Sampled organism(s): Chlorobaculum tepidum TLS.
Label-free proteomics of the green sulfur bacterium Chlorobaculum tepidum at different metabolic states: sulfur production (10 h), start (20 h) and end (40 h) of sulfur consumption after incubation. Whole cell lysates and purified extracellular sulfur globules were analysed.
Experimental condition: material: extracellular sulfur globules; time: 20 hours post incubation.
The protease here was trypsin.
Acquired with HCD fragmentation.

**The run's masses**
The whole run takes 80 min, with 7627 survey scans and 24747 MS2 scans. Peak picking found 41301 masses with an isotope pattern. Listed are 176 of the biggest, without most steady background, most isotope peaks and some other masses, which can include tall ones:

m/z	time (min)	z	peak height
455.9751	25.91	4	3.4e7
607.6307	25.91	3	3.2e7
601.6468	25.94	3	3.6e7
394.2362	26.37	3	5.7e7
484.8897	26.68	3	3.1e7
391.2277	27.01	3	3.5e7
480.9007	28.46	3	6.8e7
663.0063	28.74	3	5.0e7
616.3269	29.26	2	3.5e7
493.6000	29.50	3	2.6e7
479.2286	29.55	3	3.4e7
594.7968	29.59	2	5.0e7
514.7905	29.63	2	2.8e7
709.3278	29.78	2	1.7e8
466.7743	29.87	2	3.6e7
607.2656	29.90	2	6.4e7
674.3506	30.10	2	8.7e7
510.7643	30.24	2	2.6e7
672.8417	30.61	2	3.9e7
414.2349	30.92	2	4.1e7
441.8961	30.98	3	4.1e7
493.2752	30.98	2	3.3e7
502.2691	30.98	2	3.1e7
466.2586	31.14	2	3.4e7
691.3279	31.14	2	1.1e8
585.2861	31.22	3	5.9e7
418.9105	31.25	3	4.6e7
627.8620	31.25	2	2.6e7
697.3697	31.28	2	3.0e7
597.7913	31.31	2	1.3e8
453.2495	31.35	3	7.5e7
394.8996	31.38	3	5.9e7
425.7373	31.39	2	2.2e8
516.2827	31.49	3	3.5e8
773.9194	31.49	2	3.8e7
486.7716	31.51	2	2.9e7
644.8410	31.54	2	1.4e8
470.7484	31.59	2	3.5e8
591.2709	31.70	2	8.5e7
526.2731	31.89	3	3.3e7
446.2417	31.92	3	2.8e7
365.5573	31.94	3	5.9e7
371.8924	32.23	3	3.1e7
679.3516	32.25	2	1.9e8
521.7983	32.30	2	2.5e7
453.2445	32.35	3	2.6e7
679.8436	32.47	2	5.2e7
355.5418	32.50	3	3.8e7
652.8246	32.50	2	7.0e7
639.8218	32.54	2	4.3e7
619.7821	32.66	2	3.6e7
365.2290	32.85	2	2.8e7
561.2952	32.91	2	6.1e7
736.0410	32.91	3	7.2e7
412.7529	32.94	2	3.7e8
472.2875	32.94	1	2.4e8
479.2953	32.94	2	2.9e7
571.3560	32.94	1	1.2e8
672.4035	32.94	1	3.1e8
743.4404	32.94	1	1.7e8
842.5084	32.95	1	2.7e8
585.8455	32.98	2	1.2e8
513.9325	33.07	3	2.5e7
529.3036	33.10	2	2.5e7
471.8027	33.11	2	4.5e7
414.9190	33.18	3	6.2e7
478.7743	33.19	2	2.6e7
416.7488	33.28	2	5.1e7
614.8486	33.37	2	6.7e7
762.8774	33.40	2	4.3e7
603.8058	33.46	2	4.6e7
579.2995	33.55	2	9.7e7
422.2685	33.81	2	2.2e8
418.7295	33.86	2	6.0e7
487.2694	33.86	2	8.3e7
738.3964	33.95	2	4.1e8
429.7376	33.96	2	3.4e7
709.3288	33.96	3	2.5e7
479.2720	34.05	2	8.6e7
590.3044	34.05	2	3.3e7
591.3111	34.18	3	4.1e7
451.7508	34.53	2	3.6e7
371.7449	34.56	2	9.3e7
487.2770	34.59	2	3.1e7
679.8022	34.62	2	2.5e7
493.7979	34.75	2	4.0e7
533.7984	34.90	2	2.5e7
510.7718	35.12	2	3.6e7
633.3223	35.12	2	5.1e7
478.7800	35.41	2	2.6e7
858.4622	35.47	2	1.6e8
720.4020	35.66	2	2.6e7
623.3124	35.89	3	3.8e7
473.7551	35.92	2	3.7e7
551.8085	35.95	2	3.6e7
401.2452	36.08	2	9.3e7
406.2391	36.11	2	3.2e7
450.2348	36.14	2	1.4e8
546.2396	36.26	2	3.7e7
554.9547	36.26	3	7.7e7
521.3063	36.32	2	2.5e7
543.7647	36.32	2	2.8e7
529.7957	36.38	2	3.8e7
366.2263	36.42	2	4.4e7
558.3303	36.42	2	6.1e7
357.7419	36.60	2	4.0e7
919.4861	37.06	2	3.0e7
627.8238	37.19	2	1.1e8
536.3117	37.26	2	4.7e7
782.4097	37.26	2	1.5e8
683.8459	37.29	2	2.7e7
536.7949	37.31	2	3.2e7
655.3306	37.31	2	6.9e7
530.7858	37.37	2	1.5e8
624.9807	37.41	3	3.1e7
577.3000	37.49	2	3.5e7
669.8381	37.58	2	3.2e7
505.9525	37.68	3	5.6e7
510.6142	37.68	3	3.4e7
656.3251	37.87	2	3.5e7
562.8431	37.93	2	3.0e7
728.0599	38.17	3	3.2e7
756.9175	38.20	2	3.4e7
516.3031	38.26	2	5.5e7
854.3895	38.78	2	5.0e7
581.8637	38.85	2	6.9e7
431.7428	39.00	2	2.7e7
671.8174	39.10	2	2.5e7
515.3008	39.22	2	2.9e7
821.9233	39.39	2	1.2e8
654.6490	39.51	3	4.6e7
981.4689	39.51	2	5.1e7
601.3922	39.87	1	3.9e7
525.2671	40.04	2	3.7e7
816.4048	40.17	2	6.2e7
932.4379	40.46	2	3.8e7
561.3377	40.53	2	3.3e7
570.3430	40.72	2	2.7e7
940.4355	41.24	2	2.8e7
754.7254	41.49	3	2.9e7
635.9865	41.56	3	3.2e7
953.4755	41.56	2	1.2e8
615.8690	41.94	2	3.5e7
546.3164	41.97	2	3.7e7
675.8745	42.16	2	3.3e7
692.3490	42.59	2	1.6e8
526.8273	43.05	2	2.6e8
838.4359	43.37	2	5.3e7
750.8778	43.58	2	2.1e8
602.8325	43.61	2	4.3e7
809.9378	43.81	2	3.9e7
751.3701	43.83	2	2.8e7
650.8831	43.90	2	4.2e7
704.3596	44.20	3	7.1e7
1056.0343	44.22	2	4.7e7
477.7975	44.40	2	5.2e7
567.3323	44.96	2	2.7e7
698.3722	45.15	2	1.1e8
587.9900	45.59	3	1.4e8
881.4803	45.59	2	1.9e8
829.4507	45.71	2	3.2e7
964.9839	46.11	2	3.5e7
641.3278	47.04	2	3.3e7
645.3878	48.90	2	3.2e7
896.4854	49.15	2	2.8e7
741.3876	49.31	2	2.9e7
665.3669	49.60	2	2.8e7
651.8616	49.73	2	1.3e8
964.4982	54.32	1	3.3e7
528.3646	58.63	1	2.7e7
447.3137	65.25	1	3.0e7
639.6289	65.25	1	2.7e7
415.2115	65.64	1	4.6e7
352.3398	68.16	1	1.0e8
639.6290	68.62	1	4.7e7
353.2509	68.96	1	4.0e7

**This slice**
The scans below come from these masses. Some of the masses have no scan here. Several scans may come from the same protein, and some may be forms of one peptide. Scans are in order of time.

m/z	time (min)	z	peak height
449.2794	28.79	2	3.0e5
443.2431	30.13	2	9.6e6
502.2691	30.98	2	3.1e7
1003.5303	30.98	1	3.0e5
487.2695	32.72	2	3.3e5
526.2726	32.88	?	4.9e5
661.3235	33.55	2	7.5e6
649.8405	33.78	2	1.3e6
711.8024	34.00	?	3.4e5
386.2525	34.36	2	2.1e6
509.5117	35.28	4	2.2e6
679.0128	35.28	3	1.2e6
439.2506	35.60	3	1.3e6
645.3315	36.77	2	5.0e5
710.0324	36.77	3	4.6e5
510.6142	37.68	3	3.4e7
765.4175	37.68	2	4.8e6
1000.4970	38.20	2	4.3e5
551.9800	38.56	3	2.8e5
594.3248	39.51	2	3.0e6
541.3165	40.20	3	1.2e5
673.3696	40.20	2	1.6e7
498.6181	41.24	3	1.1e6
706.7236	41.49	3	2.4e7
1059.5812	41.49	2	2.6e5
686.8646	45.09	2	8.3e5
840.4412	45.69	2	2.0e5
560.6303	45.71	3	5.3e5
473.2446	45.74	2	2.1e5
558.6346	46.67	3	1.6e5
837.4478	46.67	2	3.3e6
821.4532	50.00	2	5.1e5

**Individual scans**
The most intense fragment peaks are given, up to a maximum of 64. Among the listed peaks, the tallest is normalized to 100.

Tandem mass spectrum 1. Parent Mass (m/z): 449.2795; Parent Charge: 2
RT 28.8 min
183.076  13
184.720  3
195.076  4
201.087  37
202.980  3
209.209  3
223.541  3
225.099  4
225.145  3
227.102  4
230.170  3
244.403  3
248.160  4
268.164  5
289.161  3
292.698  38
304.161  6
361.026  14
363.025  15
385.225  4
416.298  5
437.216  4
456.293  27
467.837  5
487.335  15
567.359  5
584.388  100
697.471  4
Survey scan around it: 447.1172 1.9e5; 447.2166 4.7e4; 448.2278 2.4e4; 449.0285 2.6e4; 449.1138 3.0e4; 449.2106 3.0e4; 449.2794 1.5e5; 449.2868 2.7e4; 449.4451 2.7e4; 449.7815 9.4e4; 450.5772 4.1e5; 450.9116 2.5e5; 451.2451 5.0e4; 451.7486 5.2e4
Top hit: EAIPAIRK (prob. 99%)
Source protein: L,D-TPase catalytic domain-containing protein (CT1862, Q8KBC7)
Interpreted peaks:
y(3): 416.298
y(4): 487.335
y(5): 584.388
y(5)^2: 292.698
y(6): 697.471
b(2): 201.087
y(5)-NH3: 567.359
b(2)-H2O: 183.076

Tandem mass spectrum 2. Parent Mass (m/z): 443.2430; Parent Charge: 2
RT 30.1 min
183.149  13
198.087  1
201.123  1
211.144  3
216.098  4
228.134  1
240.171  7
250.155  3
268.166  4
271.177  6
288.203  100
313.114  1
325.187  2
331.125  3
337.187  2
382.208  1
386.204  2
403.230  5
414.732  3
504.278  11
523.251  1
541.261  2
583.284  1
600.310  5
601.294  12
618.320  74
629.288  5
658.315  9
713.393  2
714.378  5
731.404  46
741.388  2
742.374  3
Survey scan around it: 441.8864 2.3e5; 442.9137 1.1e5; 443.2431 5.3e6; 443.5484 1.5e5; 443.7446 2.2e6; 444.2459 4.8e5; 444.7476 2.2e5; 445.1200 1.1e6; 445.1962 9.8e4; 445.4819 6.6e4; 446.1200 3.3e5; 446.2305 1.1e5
Top hit: GPINTDIR (prob. 99%)
Source protein: ATP synthase subunit alpha (atpA, Q8KAW8)
Interpreted peaks:
y(2): 288.203
y(3): 403.230
y(4): 504.278
y(5): 618.320
y(6): 731.404
y(7)^2: 414.732
b(3): 268.166
b(4): 382.208
y(2)-NH3: 271.177
y(3)-NH3: 386.204
y(5)-H2O: 600.310
y(5)-NH3: 601.294
y(6)-H2O: 713.393
y(6)-NH3: 714.378
b(3)-H2O: 250.155
a(3): 240.171
int. PI-CO: 183.149
int. NT-H2O: 198.087
int. PI: 211.144
int. NT: 216.098
int. IN: 228.134
int. NTD-H2O: 313.114
int. PIN: 325.187
int. NTD: 331.125
int. PINTD: 541.261

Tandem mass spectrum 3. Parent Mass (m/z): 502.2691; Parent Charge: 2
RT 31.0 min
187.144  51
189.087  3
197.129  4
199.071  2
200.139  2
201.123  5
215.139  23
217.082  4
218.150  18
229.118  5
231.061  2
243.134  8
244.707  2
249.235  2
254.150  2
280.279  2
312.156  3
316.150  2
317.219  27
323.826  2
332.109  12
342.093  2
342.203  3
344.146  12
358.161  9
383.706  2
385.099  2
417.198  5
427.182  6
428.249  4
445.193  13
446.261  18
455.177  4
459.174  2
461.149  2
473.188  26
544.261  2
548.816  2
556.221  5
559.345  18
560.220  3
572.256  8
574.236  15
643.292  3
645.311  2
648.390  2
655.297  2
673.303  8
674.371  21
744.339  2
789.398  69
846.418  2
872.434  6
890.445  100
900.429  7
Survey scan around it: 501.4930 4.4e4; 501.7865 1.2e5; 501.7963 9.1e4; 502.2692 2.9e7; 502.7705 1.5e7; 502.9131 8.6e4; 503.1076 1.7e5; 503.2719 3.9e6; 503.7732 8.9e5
Top hit: ITDDIEVAK (prob. 99%)
Source protein: ATP synthase subunit alpha (atpA, Q8KAW8)
Interpreted peaks:
y(2): 218.150
y(3): 317.219
y(4): 446.261
y(5): 559.345
y(6): 674.371
y(7): 789.398
y(8): 890.445
b(2): 215.139
b(4): 445.193
y(2)-H2O: 200.139
y(2)-NH3: 201.123
y(4)-H2O: 428.249
y(8)-H2O: 872.434
b(2)-H2O: 197.129
b(3)-H2O: 312.156
b(4)-H2O: 427.182
a(2): 187.144
a(4): 417.198
int. TD-CO: 189.087
int. TD-H2O: 199.071
int. TD: 217.082
int. DI: 229.118
int. DD: 231.061
int. IE: 243.134
int. TDD: 332.109
int. IEV: 342.203
int. DDI: 344.146
int. DIE: 358.161
int. DDIE: 473.188

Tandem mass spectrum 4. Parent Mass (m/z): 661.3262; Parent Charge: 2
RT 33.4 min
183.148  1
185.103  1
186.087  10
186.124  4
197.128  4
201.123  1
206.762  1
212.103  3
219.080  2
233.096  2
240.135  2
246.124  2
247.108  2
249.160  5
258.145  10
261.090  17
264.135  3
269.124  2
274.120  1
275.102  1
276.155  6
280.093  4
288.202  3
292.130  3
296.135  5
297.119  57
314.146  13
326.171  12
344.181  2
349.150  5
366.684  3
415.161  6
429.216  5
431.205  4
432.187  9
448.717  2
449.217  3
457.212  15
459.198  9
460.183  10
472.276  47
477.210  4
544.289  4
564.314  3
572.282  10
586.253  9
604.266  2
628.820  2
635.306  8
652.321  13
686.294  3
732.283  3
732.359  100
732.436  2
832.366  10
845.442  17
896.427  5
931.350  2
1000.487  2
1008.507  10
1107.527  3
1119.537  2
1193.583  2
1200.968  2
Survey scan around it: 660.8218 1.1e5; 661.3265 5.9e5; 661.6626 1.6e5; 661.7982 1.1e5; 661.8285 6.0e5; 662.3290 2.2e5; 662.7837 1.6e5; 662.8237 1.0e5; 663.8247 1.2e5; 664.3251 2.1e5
Top hit: QGQYIPM[+31.9898]PVEK (prob. 90%)
Source protein: ATP synthase subunit alpha (atpA, Q8KAW8)
Interpreted peaks:
y(2): 276.155
y(4): 472.276
y(5): 635.306
y(6): 732.359
y(6)^2: 366.684
y(7): 845.442
y(8): 1008.507
y(10): 1193.583
b(2): 186.087
b(3): 314.146
b(4): 477.210
y(2)-H2O: 258.145
y(9)-NH3: 1119.537
b(3)-H2O: 296.135
b(3)-NH3: 297.119
b(4)-H2O: 459.198
b(4)-NH3: 460.183
b(5)-H2O: 572.282
b(7)-H2O: 832.366
a(4): 449.217
prec-H2O^2: 652.321
int. PV: 197.128
int. PM[+31.9898]-CO: 233.096
int. PM[+31.9898]: 261.090
int. QY-CO: 264.135
int. QY: 292.130
int. PVE: 326.171
int. GQY: 349.150
int. PM[+31.9898]PV: 457.212
int. PM[+31.9898]PVE: 586.253

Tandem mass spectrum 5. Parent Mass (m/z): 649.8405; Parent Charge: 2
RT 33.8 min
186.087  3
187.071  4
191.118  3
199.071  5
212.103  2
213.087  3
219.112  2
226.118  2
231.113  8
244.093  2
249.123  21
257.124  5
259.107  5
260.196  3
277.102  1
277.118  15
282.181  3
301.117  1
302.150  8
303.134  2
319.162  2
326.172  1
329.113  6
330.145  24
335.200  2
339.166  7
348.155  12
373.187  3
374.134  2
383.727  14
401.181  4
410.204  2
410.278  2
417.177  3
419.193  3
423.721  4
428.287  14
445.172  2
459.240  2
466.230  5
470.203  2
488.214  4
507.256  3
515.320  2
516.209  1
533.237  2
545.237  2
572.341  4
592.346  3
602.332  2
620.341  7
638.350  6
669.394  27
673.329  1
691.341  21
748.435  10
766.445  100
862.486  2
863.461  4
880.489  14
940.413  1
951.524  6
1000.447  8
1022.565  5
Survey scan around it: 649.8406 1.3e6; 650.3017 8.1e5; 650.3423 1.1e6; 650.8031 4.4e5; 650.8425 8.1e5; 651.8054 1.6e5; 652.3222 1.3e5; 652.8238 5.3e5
Top hit: EFAANPPGSPALK (prob. 99%)
Source protein: L,D-TPase catalytic domain-containing protein (CT1862, Q8KBC7)
Interpreted peaks:
y(2): 260.196
y(4): 428.287
y(5): 515.320
y(6): 572.341
y(7): 669.394
y(7)^2: 335.200
y(8): 766.445
y(8)^2: 383.727
y(9): 880.489
y(10): 951.524
y(11): 1022.565
b(2): 277.118
b(3): 348.155
b(4): 419.193
b(5): 533.237
y(4)-H2O: 410.278
y(8)-H2O: 748.435
y(9)-H2O: 862.486
y(9)-NH3: 863.461
b(2)-H2O: 259.107
b(3)-H2O: 330.145
b(4)-H2O: 401.181
b(5)-NH3: 516.209
a(2): 249.123
int. AN: 186.087
int. FA-CO: 191.118
int. NP: 212.103
int. FA: 219.112
int. AAN: 257.124
int. PAL: 282.181
int. PPGS: 339.166
int. PGSPA: 410.204
int. PPGSPA: 507.256

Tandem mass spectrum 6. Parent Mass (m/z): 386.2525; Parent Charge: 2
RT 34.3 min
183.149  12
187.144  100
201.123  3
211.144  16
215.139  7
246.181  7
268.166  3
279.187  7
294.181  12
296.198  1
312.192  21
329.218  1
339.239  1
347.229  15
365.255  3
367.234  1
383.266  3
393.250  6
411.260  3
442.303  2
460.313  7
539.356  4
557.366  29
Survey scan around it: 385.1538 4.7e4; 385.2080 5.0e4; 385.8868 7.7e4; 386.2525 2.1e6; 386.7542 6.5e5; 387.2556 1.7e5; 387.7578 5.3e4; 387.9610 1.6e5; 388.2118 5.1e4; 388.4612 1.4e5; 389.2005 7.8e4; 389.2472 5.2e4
Top hit: TIPLTVK (prob. 98%)
Source protein: L,D-TPase catalytic domain-containing protein (CT1862, Q8KBC7)
Interpreted peaks:
y(2): 246.181
y(3): 347.229
y(4): 460.313
y(5): 557.366
y(5)^2: 279.187
b(2): 215.139
b(3): 312.192
y(3)-H2O: 329.218
y(4)-H2O: 442.303
y(5)-H2O: 539.356
b(3)-H2O: 294.181
a(2): 187.144
int. IP-CO: 183.149
int. TV: 201.123
int. IP: 211.144
int. PLTV: 411.260

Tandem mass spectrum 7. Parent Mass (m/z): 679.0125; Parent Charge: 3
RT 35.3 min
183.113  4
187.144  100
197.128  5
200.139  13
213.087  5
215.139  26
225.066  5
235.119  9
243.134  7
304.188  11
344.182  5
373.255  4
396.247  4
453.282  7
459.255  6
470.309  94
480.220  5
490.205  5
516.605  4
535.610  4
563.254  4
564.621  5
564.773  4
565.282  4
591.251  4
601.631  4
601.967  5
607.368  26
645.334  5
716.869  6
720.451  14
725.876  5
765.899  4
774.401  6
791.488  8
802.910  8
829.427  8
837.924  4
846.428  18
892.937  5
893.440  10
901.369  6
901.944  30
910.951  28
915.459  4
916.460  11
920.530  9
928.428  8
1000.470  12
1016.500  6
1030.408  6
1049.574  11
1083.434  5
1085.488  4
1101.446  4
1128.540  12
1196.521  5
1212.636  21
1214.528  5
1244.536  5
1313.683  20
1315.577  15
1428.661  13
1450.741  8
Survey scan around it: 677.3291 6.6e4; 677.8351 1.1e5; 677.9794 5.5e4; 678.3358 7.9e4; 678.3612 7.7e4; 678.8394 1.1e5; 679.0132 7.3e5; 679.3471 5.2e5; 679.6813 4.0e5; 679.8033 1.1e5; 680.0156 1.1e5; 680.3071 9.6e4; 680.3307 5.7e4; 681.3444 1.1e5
Top hit: TIESGPHTYEEALHPVVR (prob. 99%)
Source protein: Sulfite reductase, dissimilatory-type, beta subunit (dsrB-1, Q8KE39)
Interpreted peaks:
y(3): 373.255
y(4): 470.309
y(5): 607.368
y(5)^2: 304.188
y(6): 720.451
y(7): 791.488
y(7)^2: 396.247
y(8): 920.530
y(9): 1049.574
y(10): 1212.636
y(11): 1313.683
y(12): 1450.741
y(12)^2: 725.876
y(13)^2: 774.401
y(14)^2: 802.910
y(15)^2: 846.428
y(15)^3: 564.621
y(16)^2: 910.951
y(17)^3: 645.334
b(2): 215.139
b(3): 344.182
b(11): 1244.536
b(12): 1315.577
b(13): 1428.661
y(4)-NH3: 453.282
y(12)-H2O^2: 716.869
y(16)-H2O^2: 901.944
b(2)-H2O: 197.128
a(2): 187.144
int. PH: 235.119
int. IE: 243.134

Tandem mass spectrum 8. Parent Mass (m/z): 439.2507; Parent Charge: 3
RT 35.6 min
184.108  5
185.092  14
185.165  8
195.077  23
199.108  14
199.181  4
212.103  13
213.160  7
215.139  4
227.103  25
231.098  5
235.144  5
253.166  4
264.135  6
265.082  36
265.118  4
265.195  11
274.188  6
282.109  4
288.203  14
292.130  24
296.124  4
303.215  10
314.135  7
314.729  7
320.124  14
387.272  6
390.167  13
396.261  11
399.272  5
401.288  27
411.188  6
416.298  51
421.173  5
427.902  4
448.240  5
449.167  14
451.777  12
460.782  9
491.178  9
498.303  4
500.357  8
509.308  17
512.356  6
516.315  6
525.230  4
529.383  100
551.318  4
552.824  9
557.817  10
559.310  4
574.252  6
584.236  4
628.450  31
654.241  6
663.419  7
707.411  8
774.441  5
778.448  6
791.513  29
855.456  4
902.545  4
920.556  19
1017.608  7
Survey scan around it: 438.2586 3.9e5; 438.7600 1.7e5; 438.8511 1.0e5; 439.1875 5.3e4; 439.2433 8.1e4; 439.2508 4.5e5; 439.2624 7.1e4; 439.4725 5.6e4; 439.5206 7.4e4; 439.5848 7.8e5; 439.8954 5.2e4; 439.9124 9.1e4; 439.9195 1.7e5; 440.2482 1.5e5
Top hit: NPSPEYVLLRK (prob. 99%)
Source protein: L,D-TPase catalytic domain-containing protein (CT1862, Q8KBC7)
Interpreted peaks:
y(2): 303.215
y(3): 416.298
y(4): 529.383
y(4)^2: 265.195
y(5): 628.450
y(5)^2: 314.729
y(6): 791.513
y(6)^2: 396.261
y(7): 920.556
y(7)^2: 460.782
y(8): 1017.608
y(8)^2: 509.308
y(9)^2: 552.824
b(2): 212.103
b(5): 525.230
y(3)-NH3: 399.272
y(4)-NH3: 512.356
y(7)-H2O: 902.545
y(7)-H2O^2: 451.777
b(2)-NH3: 195.077
b(3)-NH3: 282.109
a(2): 184.108
int. PS: 185.092
int. VL-CO: 185.165
int. PE-CO: 199.108
int. VL: 213.160
int. PE: 227.103
int. SPE-H2O: 296.124
int. SPE: 314.135
int. PEY: 390.167
int. PSPE: 411.188
int. PSPEY: 574.252

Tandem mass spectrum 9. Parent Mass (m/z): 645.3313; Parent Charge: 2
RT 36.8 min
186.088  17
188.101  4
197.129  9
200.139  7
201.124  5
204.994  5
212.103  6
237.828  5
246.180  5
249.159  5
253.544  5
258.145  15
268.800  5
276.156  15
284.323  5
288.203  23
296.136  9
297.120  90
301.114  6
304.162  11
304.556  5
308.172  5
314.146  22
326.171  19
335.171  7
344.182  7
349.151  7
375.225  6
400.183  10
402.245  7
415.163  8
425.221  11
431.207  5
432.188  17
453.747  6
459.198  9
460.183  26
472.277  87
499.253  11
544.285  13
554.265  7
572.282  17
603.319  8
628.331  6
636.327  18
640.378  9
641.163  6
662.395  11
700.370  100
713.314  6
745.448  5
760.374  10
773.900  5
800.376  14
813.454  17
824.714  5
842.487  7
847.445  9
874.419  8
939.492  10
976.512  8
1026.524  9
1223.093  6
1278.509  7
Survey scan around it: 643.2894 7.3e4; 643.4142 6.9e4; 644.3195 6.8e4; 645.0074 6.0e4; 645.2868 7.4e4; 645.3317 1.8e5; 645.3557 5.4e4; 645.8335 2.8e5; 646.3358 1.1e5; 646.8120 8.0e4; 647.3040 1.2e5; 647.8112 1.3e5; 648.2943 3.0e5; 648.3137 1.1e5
Relative to scan 4, the neutral mass is about 31.99 Da lighter. Recurring here: that scan's b(2), b(3), y(2) and y(4). Shifted by that mass: scan 4's y(5) to 603.319, y(6) to 700.370, y(7) to 813.454, y(8) to 976.512.
Top hit: QGQYIPMPVEK (prob. 99%)
Source protein: ATP synthase subunit alpha (atpA, Q8KAW8)
Interpreted peaks:
y(2): 276.156
y(3): 375.225
y(4): 472.277
y(5): 603.319
y(6): 700.370
y(7): 813.454
y(8): 976.512
b(2): 186.088
b(3): 314.146
y(2)-H2O: 258.145
b(3)-H2O: 296.136
b(3)-NH3: 297.120
b(4)-H2O: 459.198
b(4)-NH3: 460.183
b(5)-H2O: 572.282
b(7)-H2O: 800.376
prec-H2O^2: 636.327
int. PV: 197.129
int. PVE: 326.171
int. GQY: 349.151
int. PMPV: 425.221
int. PMPVE: 554.265
Likely also present: IIRQEPSDSPM[+15.9949]FIINR (3+), giving y(3) 402.245, b(5) 640.378, y(5) 662.395, b(8) 939.492, b(9) 1026.524

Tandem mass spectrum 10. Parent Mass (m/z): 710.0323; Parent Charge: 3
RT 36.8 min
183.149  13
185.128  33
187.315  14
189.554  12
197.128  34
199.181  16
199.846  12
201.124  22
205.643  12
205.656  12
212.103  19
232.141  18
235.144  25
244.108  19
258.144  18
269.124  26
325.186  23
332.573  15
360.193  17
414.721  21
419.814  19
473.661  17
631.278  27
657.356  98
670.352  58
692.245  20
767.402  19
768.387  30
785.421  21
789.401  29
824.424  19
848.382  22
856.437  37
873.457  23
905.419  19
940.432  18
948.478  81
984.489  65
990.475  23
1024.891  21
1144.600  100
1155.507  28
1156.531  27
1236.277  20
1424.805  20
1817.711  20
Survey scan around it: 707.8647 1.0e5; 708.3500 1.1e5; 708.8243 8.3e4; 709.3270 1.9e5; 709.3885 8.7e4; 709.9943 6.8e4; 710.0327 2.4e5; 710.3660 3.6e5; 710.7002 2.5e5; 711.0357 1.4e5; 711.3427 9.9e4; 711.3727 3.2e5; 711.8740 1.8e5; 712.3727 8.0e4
Top hit: KIAENGGWQPVYQGPNIEK (prob. 90%)
Source protein: L,D-TPase catalytic domain-containing protein (CT1862, Q8KBC7)
Interpreted peaks:
y(6): 657.356
y(7): 785.421
y(8): 948.478
y(10): 1144.600
b(7): 670.352
b(8): 856.437
b(9): 984.489
y(2)-H2O: 258.144
y(7)-H2O: 767.402
y(7)-NH3: 768.387
int. IA: 185.128
int. PV: 197.128
int. PN: 212.103
int. GW: 244.108
int. GPN: 269.124
int. QPV: 325.186
int. PVY: 360.193

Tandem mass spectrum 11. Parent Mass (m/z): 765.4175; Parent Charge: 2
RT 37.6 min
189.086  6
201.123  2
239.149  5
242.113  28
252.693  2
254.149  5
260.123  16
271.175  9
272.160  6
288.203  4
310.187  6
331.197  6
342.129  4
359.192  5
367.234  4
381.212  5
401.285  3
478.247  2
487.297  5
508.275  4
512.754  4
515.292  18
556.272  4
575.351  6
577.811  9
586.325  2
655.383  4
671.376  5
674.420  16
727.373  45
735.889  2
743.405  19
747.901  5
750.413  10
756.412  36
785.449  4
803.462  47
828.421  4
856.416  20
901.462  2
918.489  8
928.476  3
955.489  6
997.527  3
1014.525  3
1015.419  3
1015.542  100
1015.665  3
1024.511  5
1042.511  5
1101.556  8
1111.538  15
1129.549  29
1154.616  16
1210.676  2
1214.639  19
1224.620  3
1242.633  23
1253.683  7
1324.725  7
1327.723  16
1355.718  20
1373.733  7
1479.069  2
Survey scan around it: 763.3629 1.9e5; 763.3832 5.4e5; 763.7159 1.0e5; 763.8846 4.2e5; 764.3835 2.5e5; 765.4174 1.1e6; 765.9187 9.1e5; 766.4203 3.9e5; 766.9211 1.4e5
Top hit: STAVRPDEVSSILR (prob. 99%)
Source protein: ATP synthase subunit alpha (atpA, Q8KAW8)
Interpreted peaks:
y(2): 288.203
y(3): 401.285
y(5): 575.351
y(6): 674.420
y(7): 803.462
y(8): 918.489
y(9): 1015.542
y(9)^2: 508.275
y(10)^2: 586.325
y(12)^2: 671.376
b(2): 189.086
b(3): 260.123
b(4): 359.192
b(5): 515.292
b(7): 727.373
b(8): 856.416
b(9): 955.489
b(9)^2: 478.247
b(10): 1042.511
b(11): 1129.549
b(12): 1242.633
b(13): 1355.718
y(2)-NH3: 271.175
y(7)-H2O: 785.449
y(8)-NH3: 901.462
y(9)-H2O: 997.527
y(10)-NH3: 1154.616
y(10)-NH3^2: 577.811
y(11)-NH3: 1253.683
y(12)-NH3: 1324.725
b(3)-H2O: 242.113
b(10)-H2O: 1024.511
b(10)-H2O^2: 512.754
b(11)-H2O: 1111.538
b(11)-H2O^2: 556.272
b(12)-H2O: 1224.620
a(4): 331.197
a(5): 487.297
a(8): 828.421
a(10): 1014.525
a(11): 1101.556
a(12): 1214.639
a(13): 1327.723
prec-H2O^2: 756.412
int. SI: 201.123
int. TAV-H2O: 254.149
int. TAV: 272.160
int. PDE: 342.129

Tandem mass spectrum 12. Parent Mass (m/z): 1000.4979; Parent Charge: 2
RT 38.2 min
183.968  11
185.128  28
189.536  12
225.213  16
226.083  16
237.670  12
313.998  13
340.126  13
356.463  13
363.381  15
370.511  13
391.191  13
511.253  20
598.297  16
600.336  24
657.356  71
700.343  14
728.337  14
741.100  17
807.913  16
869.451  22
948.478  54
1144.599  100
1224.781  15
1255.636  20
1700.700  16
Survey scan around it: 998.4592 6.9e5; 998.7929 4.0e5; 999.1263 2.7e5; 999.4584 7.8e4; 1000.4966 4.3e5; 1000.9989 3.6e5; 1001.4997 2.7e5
Against scan 10, the neutral mass is about 128.09 Da lighter. Recurring here: scan 10's y(6), y(8) and y(10). Shifted by that mass: scan 10's b(8) to 728.337 (b(7) here).
Top hit: IAENGGWQPVYQGPNIEK (prob. 90%)
Source protein: L,D-TPase catalytic domain-containing protein (CT1862, Q8KBC7)
Interpreted peaks:
y(5): 600.336
y(6): 657.356
y(8): 948.478
y(10): 1144.599
b(2): 185.128
b(7): 728.337
y(11)-NH3: 1255.636
a(7): 700.343

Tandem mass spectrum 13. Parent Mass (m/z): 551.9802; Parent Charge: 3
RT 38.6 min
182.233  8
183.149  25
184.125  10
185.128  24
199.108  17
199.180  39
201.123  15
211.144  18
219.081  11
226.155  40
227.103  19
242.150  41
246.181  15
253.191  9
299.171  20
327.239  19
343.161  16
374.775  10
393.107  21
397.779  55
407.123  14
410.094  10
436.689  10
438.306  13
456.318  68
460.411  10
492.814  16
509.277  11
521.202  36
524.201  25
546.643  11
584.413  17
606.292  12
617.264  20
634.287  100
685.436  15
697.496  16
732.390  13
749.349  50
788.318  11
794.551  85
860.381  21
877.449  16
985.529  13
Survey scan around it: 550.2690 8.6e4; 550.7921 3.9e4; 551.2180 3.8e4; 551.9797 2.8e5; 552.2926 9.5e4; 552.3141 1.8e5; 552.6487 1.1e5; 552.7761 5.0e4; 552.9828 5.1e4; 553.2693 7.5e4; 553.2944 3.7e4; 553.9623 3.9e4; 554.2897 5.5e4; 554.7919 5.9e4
Top hit: KM[+31.9898]NDLPEPLKPLVK (prob. 85%)
Source protein: ATP synthase subunit alpha (atpA, Q8KAW8)
Interpreted peaks:
y(2): 246.181
y(4): 456.318
y(5): 584.413
y(6): 697.496
y(7): 794.551
y(7)^2: 397.779
b(4): 521.202
b(5): 634.287
b(7): 860.381
y(4)-H2O: 438.306
b(5)-NH3: 617.264
a(5): 606.292
int. LP-CO: 183.149
int. PE-CO: 199.108
int. LP: 211.144
int. KP: 226.155
int. PE: 227.103
int. NDL: 343.161
int. M[+31.9898]ND: 393.107

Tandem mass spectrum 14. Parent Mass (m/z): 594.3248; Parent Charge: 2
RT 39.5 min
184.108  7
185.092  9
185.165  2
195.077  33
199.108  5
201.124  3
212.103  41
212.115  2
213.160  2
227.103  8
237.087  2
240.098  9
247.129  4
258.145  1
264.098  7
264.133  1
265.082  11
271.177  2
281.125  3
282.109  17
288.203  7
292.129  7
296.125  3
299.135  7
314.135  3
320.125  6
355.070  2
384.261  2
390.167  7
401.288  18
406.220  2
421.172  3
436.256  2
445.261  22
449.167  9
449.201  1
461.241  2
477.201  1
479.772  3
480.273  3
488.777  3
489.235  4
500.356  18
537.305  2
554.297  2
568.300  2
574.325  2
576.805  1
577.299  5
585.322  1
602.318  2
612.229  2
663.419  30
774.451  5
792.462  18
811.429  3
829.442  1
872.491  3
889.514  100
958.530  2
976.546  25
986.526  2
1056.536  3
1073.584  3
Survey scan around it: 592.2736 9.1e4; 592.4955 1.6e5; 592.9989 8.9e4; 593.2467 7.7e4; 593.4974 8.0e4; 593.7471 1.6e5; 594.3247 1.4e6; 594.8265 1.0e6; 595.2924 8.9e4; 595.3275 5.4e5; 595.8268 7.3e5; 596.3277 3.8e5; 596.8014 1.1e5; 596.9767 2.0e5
Compared with scan 8, this peptide measures about 128.10 Da lighter. Shared peaks include that scan's b(2). Shifted by that mass: scan 8's y(3) to 288.203 (y(2) here), y(4) to 401.288 (y(3) here), y(5) to 500.356 (y(4) here), y(6) to 663.419 (y(5) here), y(7) to 792.462 (y(6) here).
Top hit: NPSPEYVLLR (prob. 99%)
Source protein: L,D-TPase catalytic domain-containing protein (CT1862, Q8KBC7)
Interpreted peaks:
y(2): 288.203
y(3): 401.288
y(4): 500.356
y(5): 663.419
y(6): 792.462
y(7): 889.514
y(7)^2: 445.261
y(8): 976.546
y(8)^2: 488.777
y(9)^2: 537.305
b(2): 212.103
b(3): 299.135
y(2)-NH3: 271.177
y(3)-NH3: 384.261
y(6)-H2O: 774.451
y(7)-NH3: 872.491
y(7)-H2O^2: 436.256
y(8)-H2O: 958.530
y(8)-H2O^2: 479.772
b(2)-NH3: 195.077
b(3)-H2O: 281.125
b(3)-NH3: 282.109
a(2): 184.108
prec-H2O^2: 585.322
int. PS: 185.092
int. VL-CO: 185.165
int. PE-CO: 199.108
int. VL: 213.160
int. PE: 227.103
int. SPE-H2O: 296.125
int. SPE: 314.135
int. PEY: 390.167
int. SPEY: 477.201
int. PEYV: 489.235
int. PEYVL: 602.318
y(8)-H2O^2 M+1: 480.273

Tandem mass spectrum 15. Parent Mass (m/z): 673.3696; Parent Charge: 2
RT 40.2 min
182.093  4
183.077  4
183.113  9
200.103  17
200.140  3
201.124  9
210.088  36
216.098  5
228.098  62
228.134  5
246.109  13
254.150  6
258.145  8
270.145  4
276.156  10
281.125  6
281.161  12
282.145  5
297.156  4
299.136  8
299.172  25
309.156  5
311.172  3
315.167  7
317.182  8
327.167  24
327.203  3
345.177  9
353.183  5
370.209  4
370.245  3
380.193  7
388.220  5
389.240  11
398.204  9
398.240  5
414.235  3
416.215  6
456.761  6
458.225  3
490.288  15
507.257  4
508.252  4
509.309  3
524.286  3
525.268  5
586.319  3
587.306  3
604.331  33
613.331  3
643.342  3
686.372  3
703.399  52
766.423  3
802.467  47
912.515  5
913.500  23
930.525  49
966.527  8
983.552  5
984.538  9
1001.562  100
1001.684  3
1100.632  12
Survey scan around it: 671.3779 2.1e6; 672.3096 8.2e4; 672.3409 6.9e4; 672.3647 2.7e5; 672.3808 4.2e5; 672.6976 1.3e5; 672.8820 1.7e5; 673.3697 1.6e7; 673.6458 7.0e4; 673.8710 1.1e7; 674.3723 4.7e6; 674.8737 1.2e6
Top hit: GSTVAQVVNTLEK (prob. 99%)
Source protein: ATP synthase subunit alpha (atpA, Q8KAW8)
Interpreted peaks:
y(2): 276.156
y(3): 389.240
y(4): 490.288
y(5): 604.331
y(6): 703.399
y(7): 802.467
y(8): 930.525
y(9): 1001.562
y(10): 1100.632
b(3): 246.109
b(4): 345.177
b(5): 416.215
b(7): 643.342
y(2)-H2O: 258.145
y(5)-H2O: 586.319
y(5)-NH3: 587.306
y(6)-NH3: 686.372
y(8)-H2O: 912.515
y(8)-NH3: 913.500
y(8)-H2O^2: 456.761
y(9)-H2O: 983.552
y(9)-NH3: 984.538
b(3)-H2O: 228.098
b(4)-H2O: 327.167
b(5)-H2O: 398.204
a(4): 317.182
a(5): 388.220
int. TV-H2O: 183.113
int. AQ: 200.103
int. QV-CO: 200.140
int. TV: 201.124
int. NT: 216.098
int. QV: 228.134
int. VNT-H2O: 297.156
int. VAQ: 299.172
int. VNT: 315.167
int. QVV: 327.203
int. VAQV: 398.240
int. VVNT: 414.235
int. NTLE: 458.225

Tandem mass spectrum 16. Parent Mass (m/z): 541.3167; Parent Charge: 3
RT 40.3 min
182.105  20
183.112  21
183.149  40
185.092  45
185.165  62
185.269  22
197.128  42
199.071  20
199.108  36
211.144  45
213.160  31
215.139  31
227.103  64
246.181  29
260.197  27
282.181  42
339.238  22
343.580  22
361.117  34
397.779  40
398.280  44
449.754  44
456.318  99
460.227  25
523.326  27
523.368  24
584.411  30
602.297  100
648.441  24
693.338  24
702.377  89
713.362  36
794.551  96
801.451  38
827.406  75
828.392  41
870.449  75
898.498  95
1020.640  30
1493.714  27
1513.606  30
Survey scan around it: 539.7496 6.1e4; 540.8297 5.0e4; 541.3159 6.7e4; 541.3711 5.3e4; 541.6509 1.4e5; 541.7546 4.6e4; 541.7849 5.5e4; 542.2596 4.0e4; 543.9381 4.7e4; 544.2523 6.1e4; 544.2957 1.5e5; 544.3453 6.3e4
Compared with scan 13, this peptide measures about 31.99 Da lighter. Shared peaks include scan 13's y(2), y(4), y(5), y(7) and y(7)^2. Moved by the same mass: scan 13's b(5) to 602.297, b(7) to 828.392.
Top hit: KMNDLPEPLKPLVK (prob. 90%)
Source protein: ATP synthase subunit alpha (atpA, Q8KAW8)
Interpreted peaks:
y(2): 246.181
y(4): 456.318
y(5): 584.411
y(7): 794.551
y(7)^2: 397.779
y(9): 1020.640
b(5): 602.297
b(7): 828.392
int. PLK: 339.238
int. MND: 361.117
int. PLKPLV: 648.441

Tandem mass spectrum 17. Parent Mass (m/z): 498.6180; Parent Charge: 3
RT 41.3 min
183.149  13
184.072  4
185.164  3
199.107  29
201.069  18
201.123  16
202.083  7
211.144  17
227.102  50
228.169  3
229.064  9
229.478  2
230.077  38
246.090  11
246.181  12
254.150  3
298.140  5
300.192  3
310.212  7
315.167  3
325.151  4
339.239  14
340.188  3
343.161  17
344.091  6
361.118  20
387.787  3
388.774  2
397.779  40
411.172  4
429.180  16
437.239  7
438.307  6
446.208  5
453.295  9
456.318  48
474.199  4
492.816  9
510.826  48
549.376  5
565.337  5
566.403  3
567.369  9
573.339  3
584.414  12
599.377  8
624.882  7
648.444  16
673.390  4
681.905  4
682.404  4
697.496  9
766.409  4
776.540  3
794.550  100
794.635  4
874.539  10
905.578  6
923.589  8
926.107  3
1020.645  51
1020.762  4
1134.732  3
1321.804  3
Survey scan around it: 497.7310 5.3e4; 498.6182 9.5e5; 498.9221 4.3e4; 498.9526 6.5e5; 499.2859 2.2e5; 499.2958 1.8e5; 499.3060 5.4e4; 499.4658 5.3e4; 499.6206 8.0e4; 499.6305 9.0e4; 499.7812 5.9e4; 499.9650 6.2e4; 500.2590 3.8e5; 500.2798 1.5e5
Relative to scan 16, the neutral mass is about 128.10 Da lighter. The peaks in common include scan 16's y(2), y(4), y(5), y(7), y(7)^2 and y(9). Shifted by that mass: scan 16's b(5) to 474.199 (b(4) here).
Top hit: MNDLPEPLKPLVK (prob. 99%)
Source protein: ATP synthase subunit alpha (atpA, Q8KAW8)
Interpreted peaks:
y(2): 246.181
y(4): 456.318
y(5): 584.414
y(6): 697.496
y(7): 794.550
y(7)^2: 397.779
y(8): 923.589
y(9): 1020.645
y(9)^2: 510.826
y(10)^2: 567.369
y(11)^2: 624.882
y(12)^2: 681.905
b(2): 246.090
b(3): 361.118
b(4): 474.199
y(2)-H2O: 228.169
y(4)-H2O: 438.307
y(8)-H2O: 905.578
y(8)-H2O^2: 453.295
y(12)-NH3^2: 673.390
b(2)-NH3: 229.064
b(3)-NH3: 344.091
a(4): 446.208
int. LP-CO: 183.149
int. PE-CO: 199.107
int. ND-CO: 202.083
int. LP: 211.144
int. PE: 227.102
int. ND: 230.077
int. PLV: 310.212
int. PLK: 339.239
int. LPE: 340.188
int. NDL: 343.161
int. LPEP: 437.239
int. PLKPL: 549.376
int. PEPLK: 565.337
int. PLKPLV: 648.444
y(12)^2 M+1: 682.404

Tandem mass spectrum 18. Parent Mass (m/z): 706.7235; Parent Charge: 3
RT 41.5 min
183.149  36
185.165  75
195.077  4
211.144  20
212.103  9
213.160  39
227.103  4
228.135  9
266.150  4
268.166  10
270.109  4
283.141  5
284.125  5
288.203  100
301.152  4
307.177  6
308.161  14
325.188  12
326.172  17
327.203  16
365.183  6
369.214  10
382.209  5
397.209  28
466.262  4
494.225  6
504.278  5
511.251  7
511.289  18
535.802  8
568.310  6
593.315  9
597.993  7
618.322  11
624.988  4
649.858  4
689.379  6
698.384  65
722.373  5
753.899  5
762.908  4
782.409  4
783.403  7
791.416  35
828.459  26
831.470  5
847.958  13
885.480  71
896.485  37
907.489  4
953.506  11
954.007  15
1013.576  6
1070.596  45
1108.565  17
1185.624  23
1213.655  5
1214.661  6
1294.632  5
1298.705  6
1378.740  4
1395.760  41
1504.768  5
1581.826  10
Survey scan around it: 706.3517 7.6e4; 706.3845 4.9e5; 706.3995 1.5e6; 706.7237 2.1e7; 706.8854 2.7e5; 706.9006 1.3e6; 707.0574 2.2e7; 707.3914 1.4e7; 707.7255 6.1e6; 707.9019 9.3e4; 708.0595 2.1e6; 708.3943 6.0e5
Against scan 2, the neutral mass is about 1232.68 Da heavier. Shared peaks include that scan's y(2), y(4) and y(5).
Top hit: VINPLGEPIDGKGPINTDIR (prob. 99%)
Source protein: ATP synthase subunit alpha (atpA, Q8KAW8)
Interpreted peaks:
y(2): 288.203
y(4): 504.278
y(5): 618.322
y(7): 828.459
y(8): 885.480
y(9): 1013.576
y(10): 1070.596
y(10)^2: 535.802
y(11): 1185.624
y(11)^2: 593.315
y(12): 1298.705
y(12)^2: 649.858
y(13): 1395.760
y(13)^2: 698.384
y(14)^2: 762.908
y(15): 1581.826
y(15)^2: 791.416
y(16)^2: 847.958
y(17)^2: 896.485
y(17)^3: 597.993
y(18)^2: 953.506
b(2): 213.160
b(3): 327.203
y(5)-NH3^2: 301.152
y(13)-NH3: 1378.740
y(13)-H2O^2: 689.379
y(14)-H2O^2: 753.899
y(15)-H2O^2: 782.409
a(2): 185.165
int. PL-CO: 183.149
int. PL: 211.144
int. NP: 212.103
int. EP: 227.103
int. IN: 228.135
int. PLG: 268.166
int. GEP: 284.125
int. INP: 325.188
int. PID: 326.172
int. NPLG: 382.209
int. PLGE: 397.209
int. PIDGK: 511.289
int. PIDGKG: 568.310
y(18)^2 M+1: 954.007

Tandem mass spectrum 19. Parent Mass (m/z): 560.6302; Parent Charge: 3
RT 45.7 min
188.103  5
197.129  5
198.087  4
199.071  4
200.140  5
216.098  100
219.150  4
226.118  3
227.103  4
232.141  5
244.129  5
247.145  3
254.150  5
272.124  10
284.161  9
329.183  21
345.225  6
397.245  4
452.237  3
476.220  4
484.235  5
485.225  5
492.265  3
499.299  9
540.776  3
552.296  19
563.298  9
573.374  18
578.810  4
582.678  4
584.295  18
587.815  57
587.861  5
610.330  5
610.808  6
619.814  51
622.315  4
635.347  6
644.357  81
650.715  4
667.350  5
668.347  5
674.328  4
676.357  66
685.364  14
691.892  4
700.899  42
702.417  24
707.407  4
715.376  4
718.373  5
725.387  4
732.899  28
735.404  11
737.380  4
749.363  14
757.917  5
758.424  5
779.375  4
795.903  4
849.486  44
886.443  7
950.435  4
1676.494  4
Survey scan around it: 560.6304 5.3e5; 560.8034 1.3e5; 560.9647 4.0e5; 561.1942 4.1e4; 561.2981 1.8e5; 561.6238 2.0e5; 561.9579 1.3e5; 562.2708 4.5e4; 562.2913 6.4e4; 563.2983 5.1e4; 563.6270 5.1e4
Top hit: TNILASIPVGEAM[+15.9949]LGR, carrying a sodium ion in place of a proton (+21.982 Da) at an undetermined site (prob. 90%)
Source protein: ATP synthase subunit alpha (atpA, Q8KAW8)
Interpreted peaks:
y(2): 232.141
y(3): 345.225
y(4): 492.265
y(5): 563.298
y(9)^2: 484.235
y(10)^2: 540.776
y(11)^2: 584.295
y(12)^2: 619.814
y(13)^2: 676.357
y(14)^2: 732.899
b(2): 216.098
b(3): 329.183
y(5)-CH4SO: 499.299
y(9)-NH3: 950.435
y(9)-CH4SO^2: 452.237
y(11)-CH4SO^2: 552.296
y(12)-CH4SO^2: 587.815
y(12)-H2O^2: 610.808
y(13)-CH4SO^2: 644.357
y(13)-H2O^2: 667.350
y(14)-CH4SO^2: 700.899
b(2)-H2O: 198.087
b(2)-NH3: 199.071
a(2): 188.103
int. PV: 197.129
int. PVG: 254.150
int. SIPV: 397.245

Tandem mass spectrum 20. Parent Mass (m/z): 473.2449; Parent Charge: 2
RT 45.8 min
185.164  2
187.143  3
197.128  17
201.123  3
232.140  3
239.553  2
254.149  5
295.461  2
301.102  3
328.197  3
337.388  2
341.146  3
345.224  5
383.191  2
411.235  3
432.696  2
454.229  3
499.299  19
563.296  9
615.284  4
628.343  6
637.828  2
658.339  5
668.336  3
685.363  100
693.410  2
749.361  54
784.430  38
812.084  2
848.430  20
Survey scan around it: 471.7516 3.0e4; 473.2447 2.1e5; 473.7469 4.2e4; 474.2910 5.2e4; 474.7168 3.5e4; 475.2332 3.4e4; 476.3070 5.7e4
Compared with scan 19, this peptide measures about 734.39 Da lighter. The two peak together, so the shorter may have broken off the longer in the ion source. The peaks in common include that scan's y(2), y(3) and y(5).
Top hit: PVGEAM[+15.9949]LGR (prob. 99%)
Source protein: ATP synthase subunit alpha (atpA, Q8KAW8)
Interpreted peaks:
y(2): 232.140
y(3): 345.224
y(5): 563.296
y(7): 749.361
y(8): 848.430
b(2): 197.128
b(3): 254.149
b(4): 383.191
b(5): 454.229
y(3)-NH3: 328.197
y(5)-CH4SO: 499.299
y(6)-CH4SO: 628.343
y(7)-CH4SO: 685.363
y(8)-CH4SO: 784.430

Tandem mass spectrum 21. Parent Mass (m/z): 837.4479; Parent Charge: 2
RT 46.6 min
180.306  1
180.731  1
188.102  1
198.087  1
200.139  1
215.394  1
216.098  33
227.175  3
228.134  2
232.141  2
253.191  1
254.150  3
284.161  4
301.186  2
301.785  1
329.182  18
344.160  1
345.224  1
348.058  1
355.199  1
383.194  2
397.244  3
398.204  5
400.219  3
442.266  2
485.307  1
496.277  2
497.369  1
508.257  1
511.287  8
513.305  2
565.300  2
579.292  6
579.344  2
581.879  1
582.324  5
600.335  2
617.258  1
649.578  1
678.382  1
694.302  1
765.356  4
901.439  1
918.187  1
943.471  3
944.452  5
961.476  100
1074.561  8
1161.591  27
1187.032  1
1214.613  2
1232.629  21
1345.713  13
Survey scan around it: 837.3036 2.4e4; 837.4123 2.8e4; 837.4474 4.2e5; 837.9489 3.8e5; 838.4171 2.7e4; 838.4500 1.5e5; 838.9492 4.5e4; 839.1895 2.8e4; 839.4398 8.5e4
Compared with scan 19, the neutral mass is about 5.99 Da lighter. Recurring here: that scan's b(2), b(3), y(2) and y(3).
Top hit: TNILASIPVGEAM[+31.9898]LGR (prob. 90%)
Source protein: ATP synthase subunit alpha (atpA, Q8KAW8)
Interpreted peaks:
y(2): 232.141
y(3): 345.224
y(4): 508.257
y(5): 579.292
y(7): 765.356
y(9): 961.476
y(10): 1074.561
y(11): 1161.591
y(12): 1232.629
y(13): 1345.713
b(2): 216.098
b(3): 329.182
b(4): 442.266
b(5): 513.305
b(6): 600.335
y(9)-H2O: 943.471
y(9)-NH3: 944.452
y(12)-H2O: 1214.613
b(2)-H2O: 198.087
b(5)-NH3: 496.277
b(6)-H2O: 582.324
a(2): 188.102
a(3): 301.186
a(5): 485.307
int. NI-CO: 200.139
int. IL: 227.175
int. NI: 228.134
int. PVG: 254.150
int. PVGE: 383.194
int. SIPV: 397.244
int. PVGEAM[+31.9898]: 617.258

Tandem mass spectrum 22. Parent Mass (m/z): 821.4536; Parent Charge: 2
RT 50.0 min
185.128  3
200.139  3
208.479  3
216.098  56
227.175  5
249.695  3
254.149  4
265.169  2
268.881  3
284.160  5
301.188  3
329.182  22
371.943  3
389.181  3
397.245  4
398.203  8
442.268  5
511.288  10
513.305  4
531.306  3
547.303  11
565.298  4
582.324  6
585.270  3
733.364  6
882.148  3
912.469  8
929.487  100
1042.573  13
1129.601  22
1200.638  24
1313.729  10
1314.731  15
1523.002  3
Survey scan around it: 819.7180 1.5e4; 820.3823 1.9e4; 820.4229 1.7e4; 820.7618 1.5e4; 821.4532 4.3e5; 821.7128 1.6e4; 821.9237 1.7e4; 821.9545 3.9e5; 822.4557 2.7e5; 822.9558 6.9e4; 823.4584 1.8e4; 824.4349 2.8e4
Compared with scan 21, the neutral mass is about 31.99 Da lighter. The peaks in common include scan 21's b(2), b(3), b(4) and b(5). Shifted by that mass: that scan's y(5) to 547.303, y(7) to 733.364, y(9) to 929.487, y(10) to 1042.573, y(11) to 1129.601.
Top hit: TNILASIPVGEAMLGR (prob. 99%)
Source protein: ATP synthase subunit alpha (atpA, Q8KAW8)
Interpreted peaks:
y(5): 547.303
y(7): 733.364
y(9): 929.487
y(10): 1042.573
y(11): 1129.601
y(11)^2: 565.298
y(12): 1200.638
y(13): 1313.729
b(2): 216.098
b(3): 329.182
b(4): 442.268
b(5): 513.305
y(9)-NH3: 912.469
b(6)-H2O: 582.324
a(3): 301.188
int. LA: 185.128
int. IL: 227.175
int. PVG: 254.149
int. SIPV: 397.245
int. PVGEAM: 585.270
y(13) M+1: 1314.731

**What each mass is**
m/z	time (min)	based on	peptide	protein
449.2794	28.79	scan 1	EAIPAIRK	L,D-TPase catalytic domain-containing protein (Q8KBC7)
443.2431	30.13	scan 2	GPINTDIR	atpA
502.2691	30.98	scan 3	ITDDIEVAK	atpA
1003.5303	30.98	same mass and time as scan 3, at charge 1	ITDDIEVAK	atpA
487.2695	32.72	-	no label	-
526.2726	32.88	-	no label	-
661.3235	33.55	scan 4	QGQYIPM[+31.9898]PVEK	atpA
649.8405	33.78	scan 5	EFAANPPGSPALK	L,D-TPase catalytic domain-containing protein (Q8KBC7)
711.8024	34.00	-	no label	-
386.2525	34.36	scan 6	TIPLTVK	L,D-TPase catalytic domain-containing protein (Q8KBC7)
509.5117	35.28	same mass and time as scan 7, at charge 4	TIESGPHTYEEALHPVVR	dsrB-1
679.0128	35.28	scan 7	TIESGPHTYEEALHPVVR	dsrB-1
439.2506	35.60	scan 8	NPSPEYVLLRK	L,D-TPase catalytic domain-containing protein (Q8KBC7)
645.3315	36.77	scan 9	QGQYIPMPVEK	atpA
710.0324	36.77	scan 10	KIAENGGWQPVYQGPNIEK	L,D-TPase catalytic domain-containing protein (Q8KBC7)
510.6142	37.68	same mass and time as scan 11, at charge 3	STAVRPDEVSSILR	atpA
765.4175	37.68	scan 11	STAVRPDEVSSILR	atpA
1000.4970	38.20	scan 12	IAENGGWQPVYQGPNIEK	L,D-TPase catalytic domain-containing protein (Q8KBC7)
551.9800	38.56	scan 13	KM[+31.9898]NDLPEPLKPLVK	atpA
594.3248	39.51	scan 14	NPSPEYVLLR	L,D-TPase catalytic domain-containing protein (Q8KBC7)
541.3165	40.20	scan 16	KMNDLPEPLKPLVK	atpA
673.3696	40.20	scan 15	GSTVAQVVNTLEK	atpA
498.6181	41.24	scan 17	MNDLPEPLKPLVK	atpA
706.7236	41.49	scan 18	VINPLGEPIDGKGPINTDIR	atpA
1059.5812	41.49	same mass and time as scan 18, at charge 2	VINPLGEPIDGKGPINTDIR	atpA
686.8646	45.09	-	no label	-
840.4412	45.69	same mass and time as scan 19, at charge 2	TNILASIPVGEAM[+15.9949]LGR, carrying a sodium ion in place of a proton (+21.982 Da) at an undetermined site	atpA
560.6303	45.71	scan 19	TNILASIPVGEAM[+15.9949]LGR with a sodium ion in place of a proton (+21.982 Da); the site is not settled	atpA
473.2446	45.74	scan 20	PVGEAM[+15.9949]LGR	atpA
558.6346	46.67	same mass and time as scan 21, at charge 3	TNILASIPVGEAM[+31.9898]LGR	atpA
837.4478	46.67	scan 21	TNILASIPVGEAM[+31.9898]LGR	atpA
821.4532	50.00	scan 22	TNILASIPVGEAMLGR	atpA

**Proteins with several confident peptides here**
- Scans 1, 5, 6, 8, 10, 12 and 14: 7 peptides of L,D-TPase catalytic domain-containing protein (CT1862, Q8KBC7). These scans cover residues 115-127, 192-202, 209-227, 392-399 and 517-523 of its 571 residues.
- Scans 2, 3, 4, 9, 11, 13, 15, 16, 17, 18, 19, 20, 21 and 22: 10 peptides of ATP synthase subunit alpha (atpA, Q8KAW8). These scans cover residues 2-15, 93-128, 204-216, 306-328 and 442-452 of its 526 residues.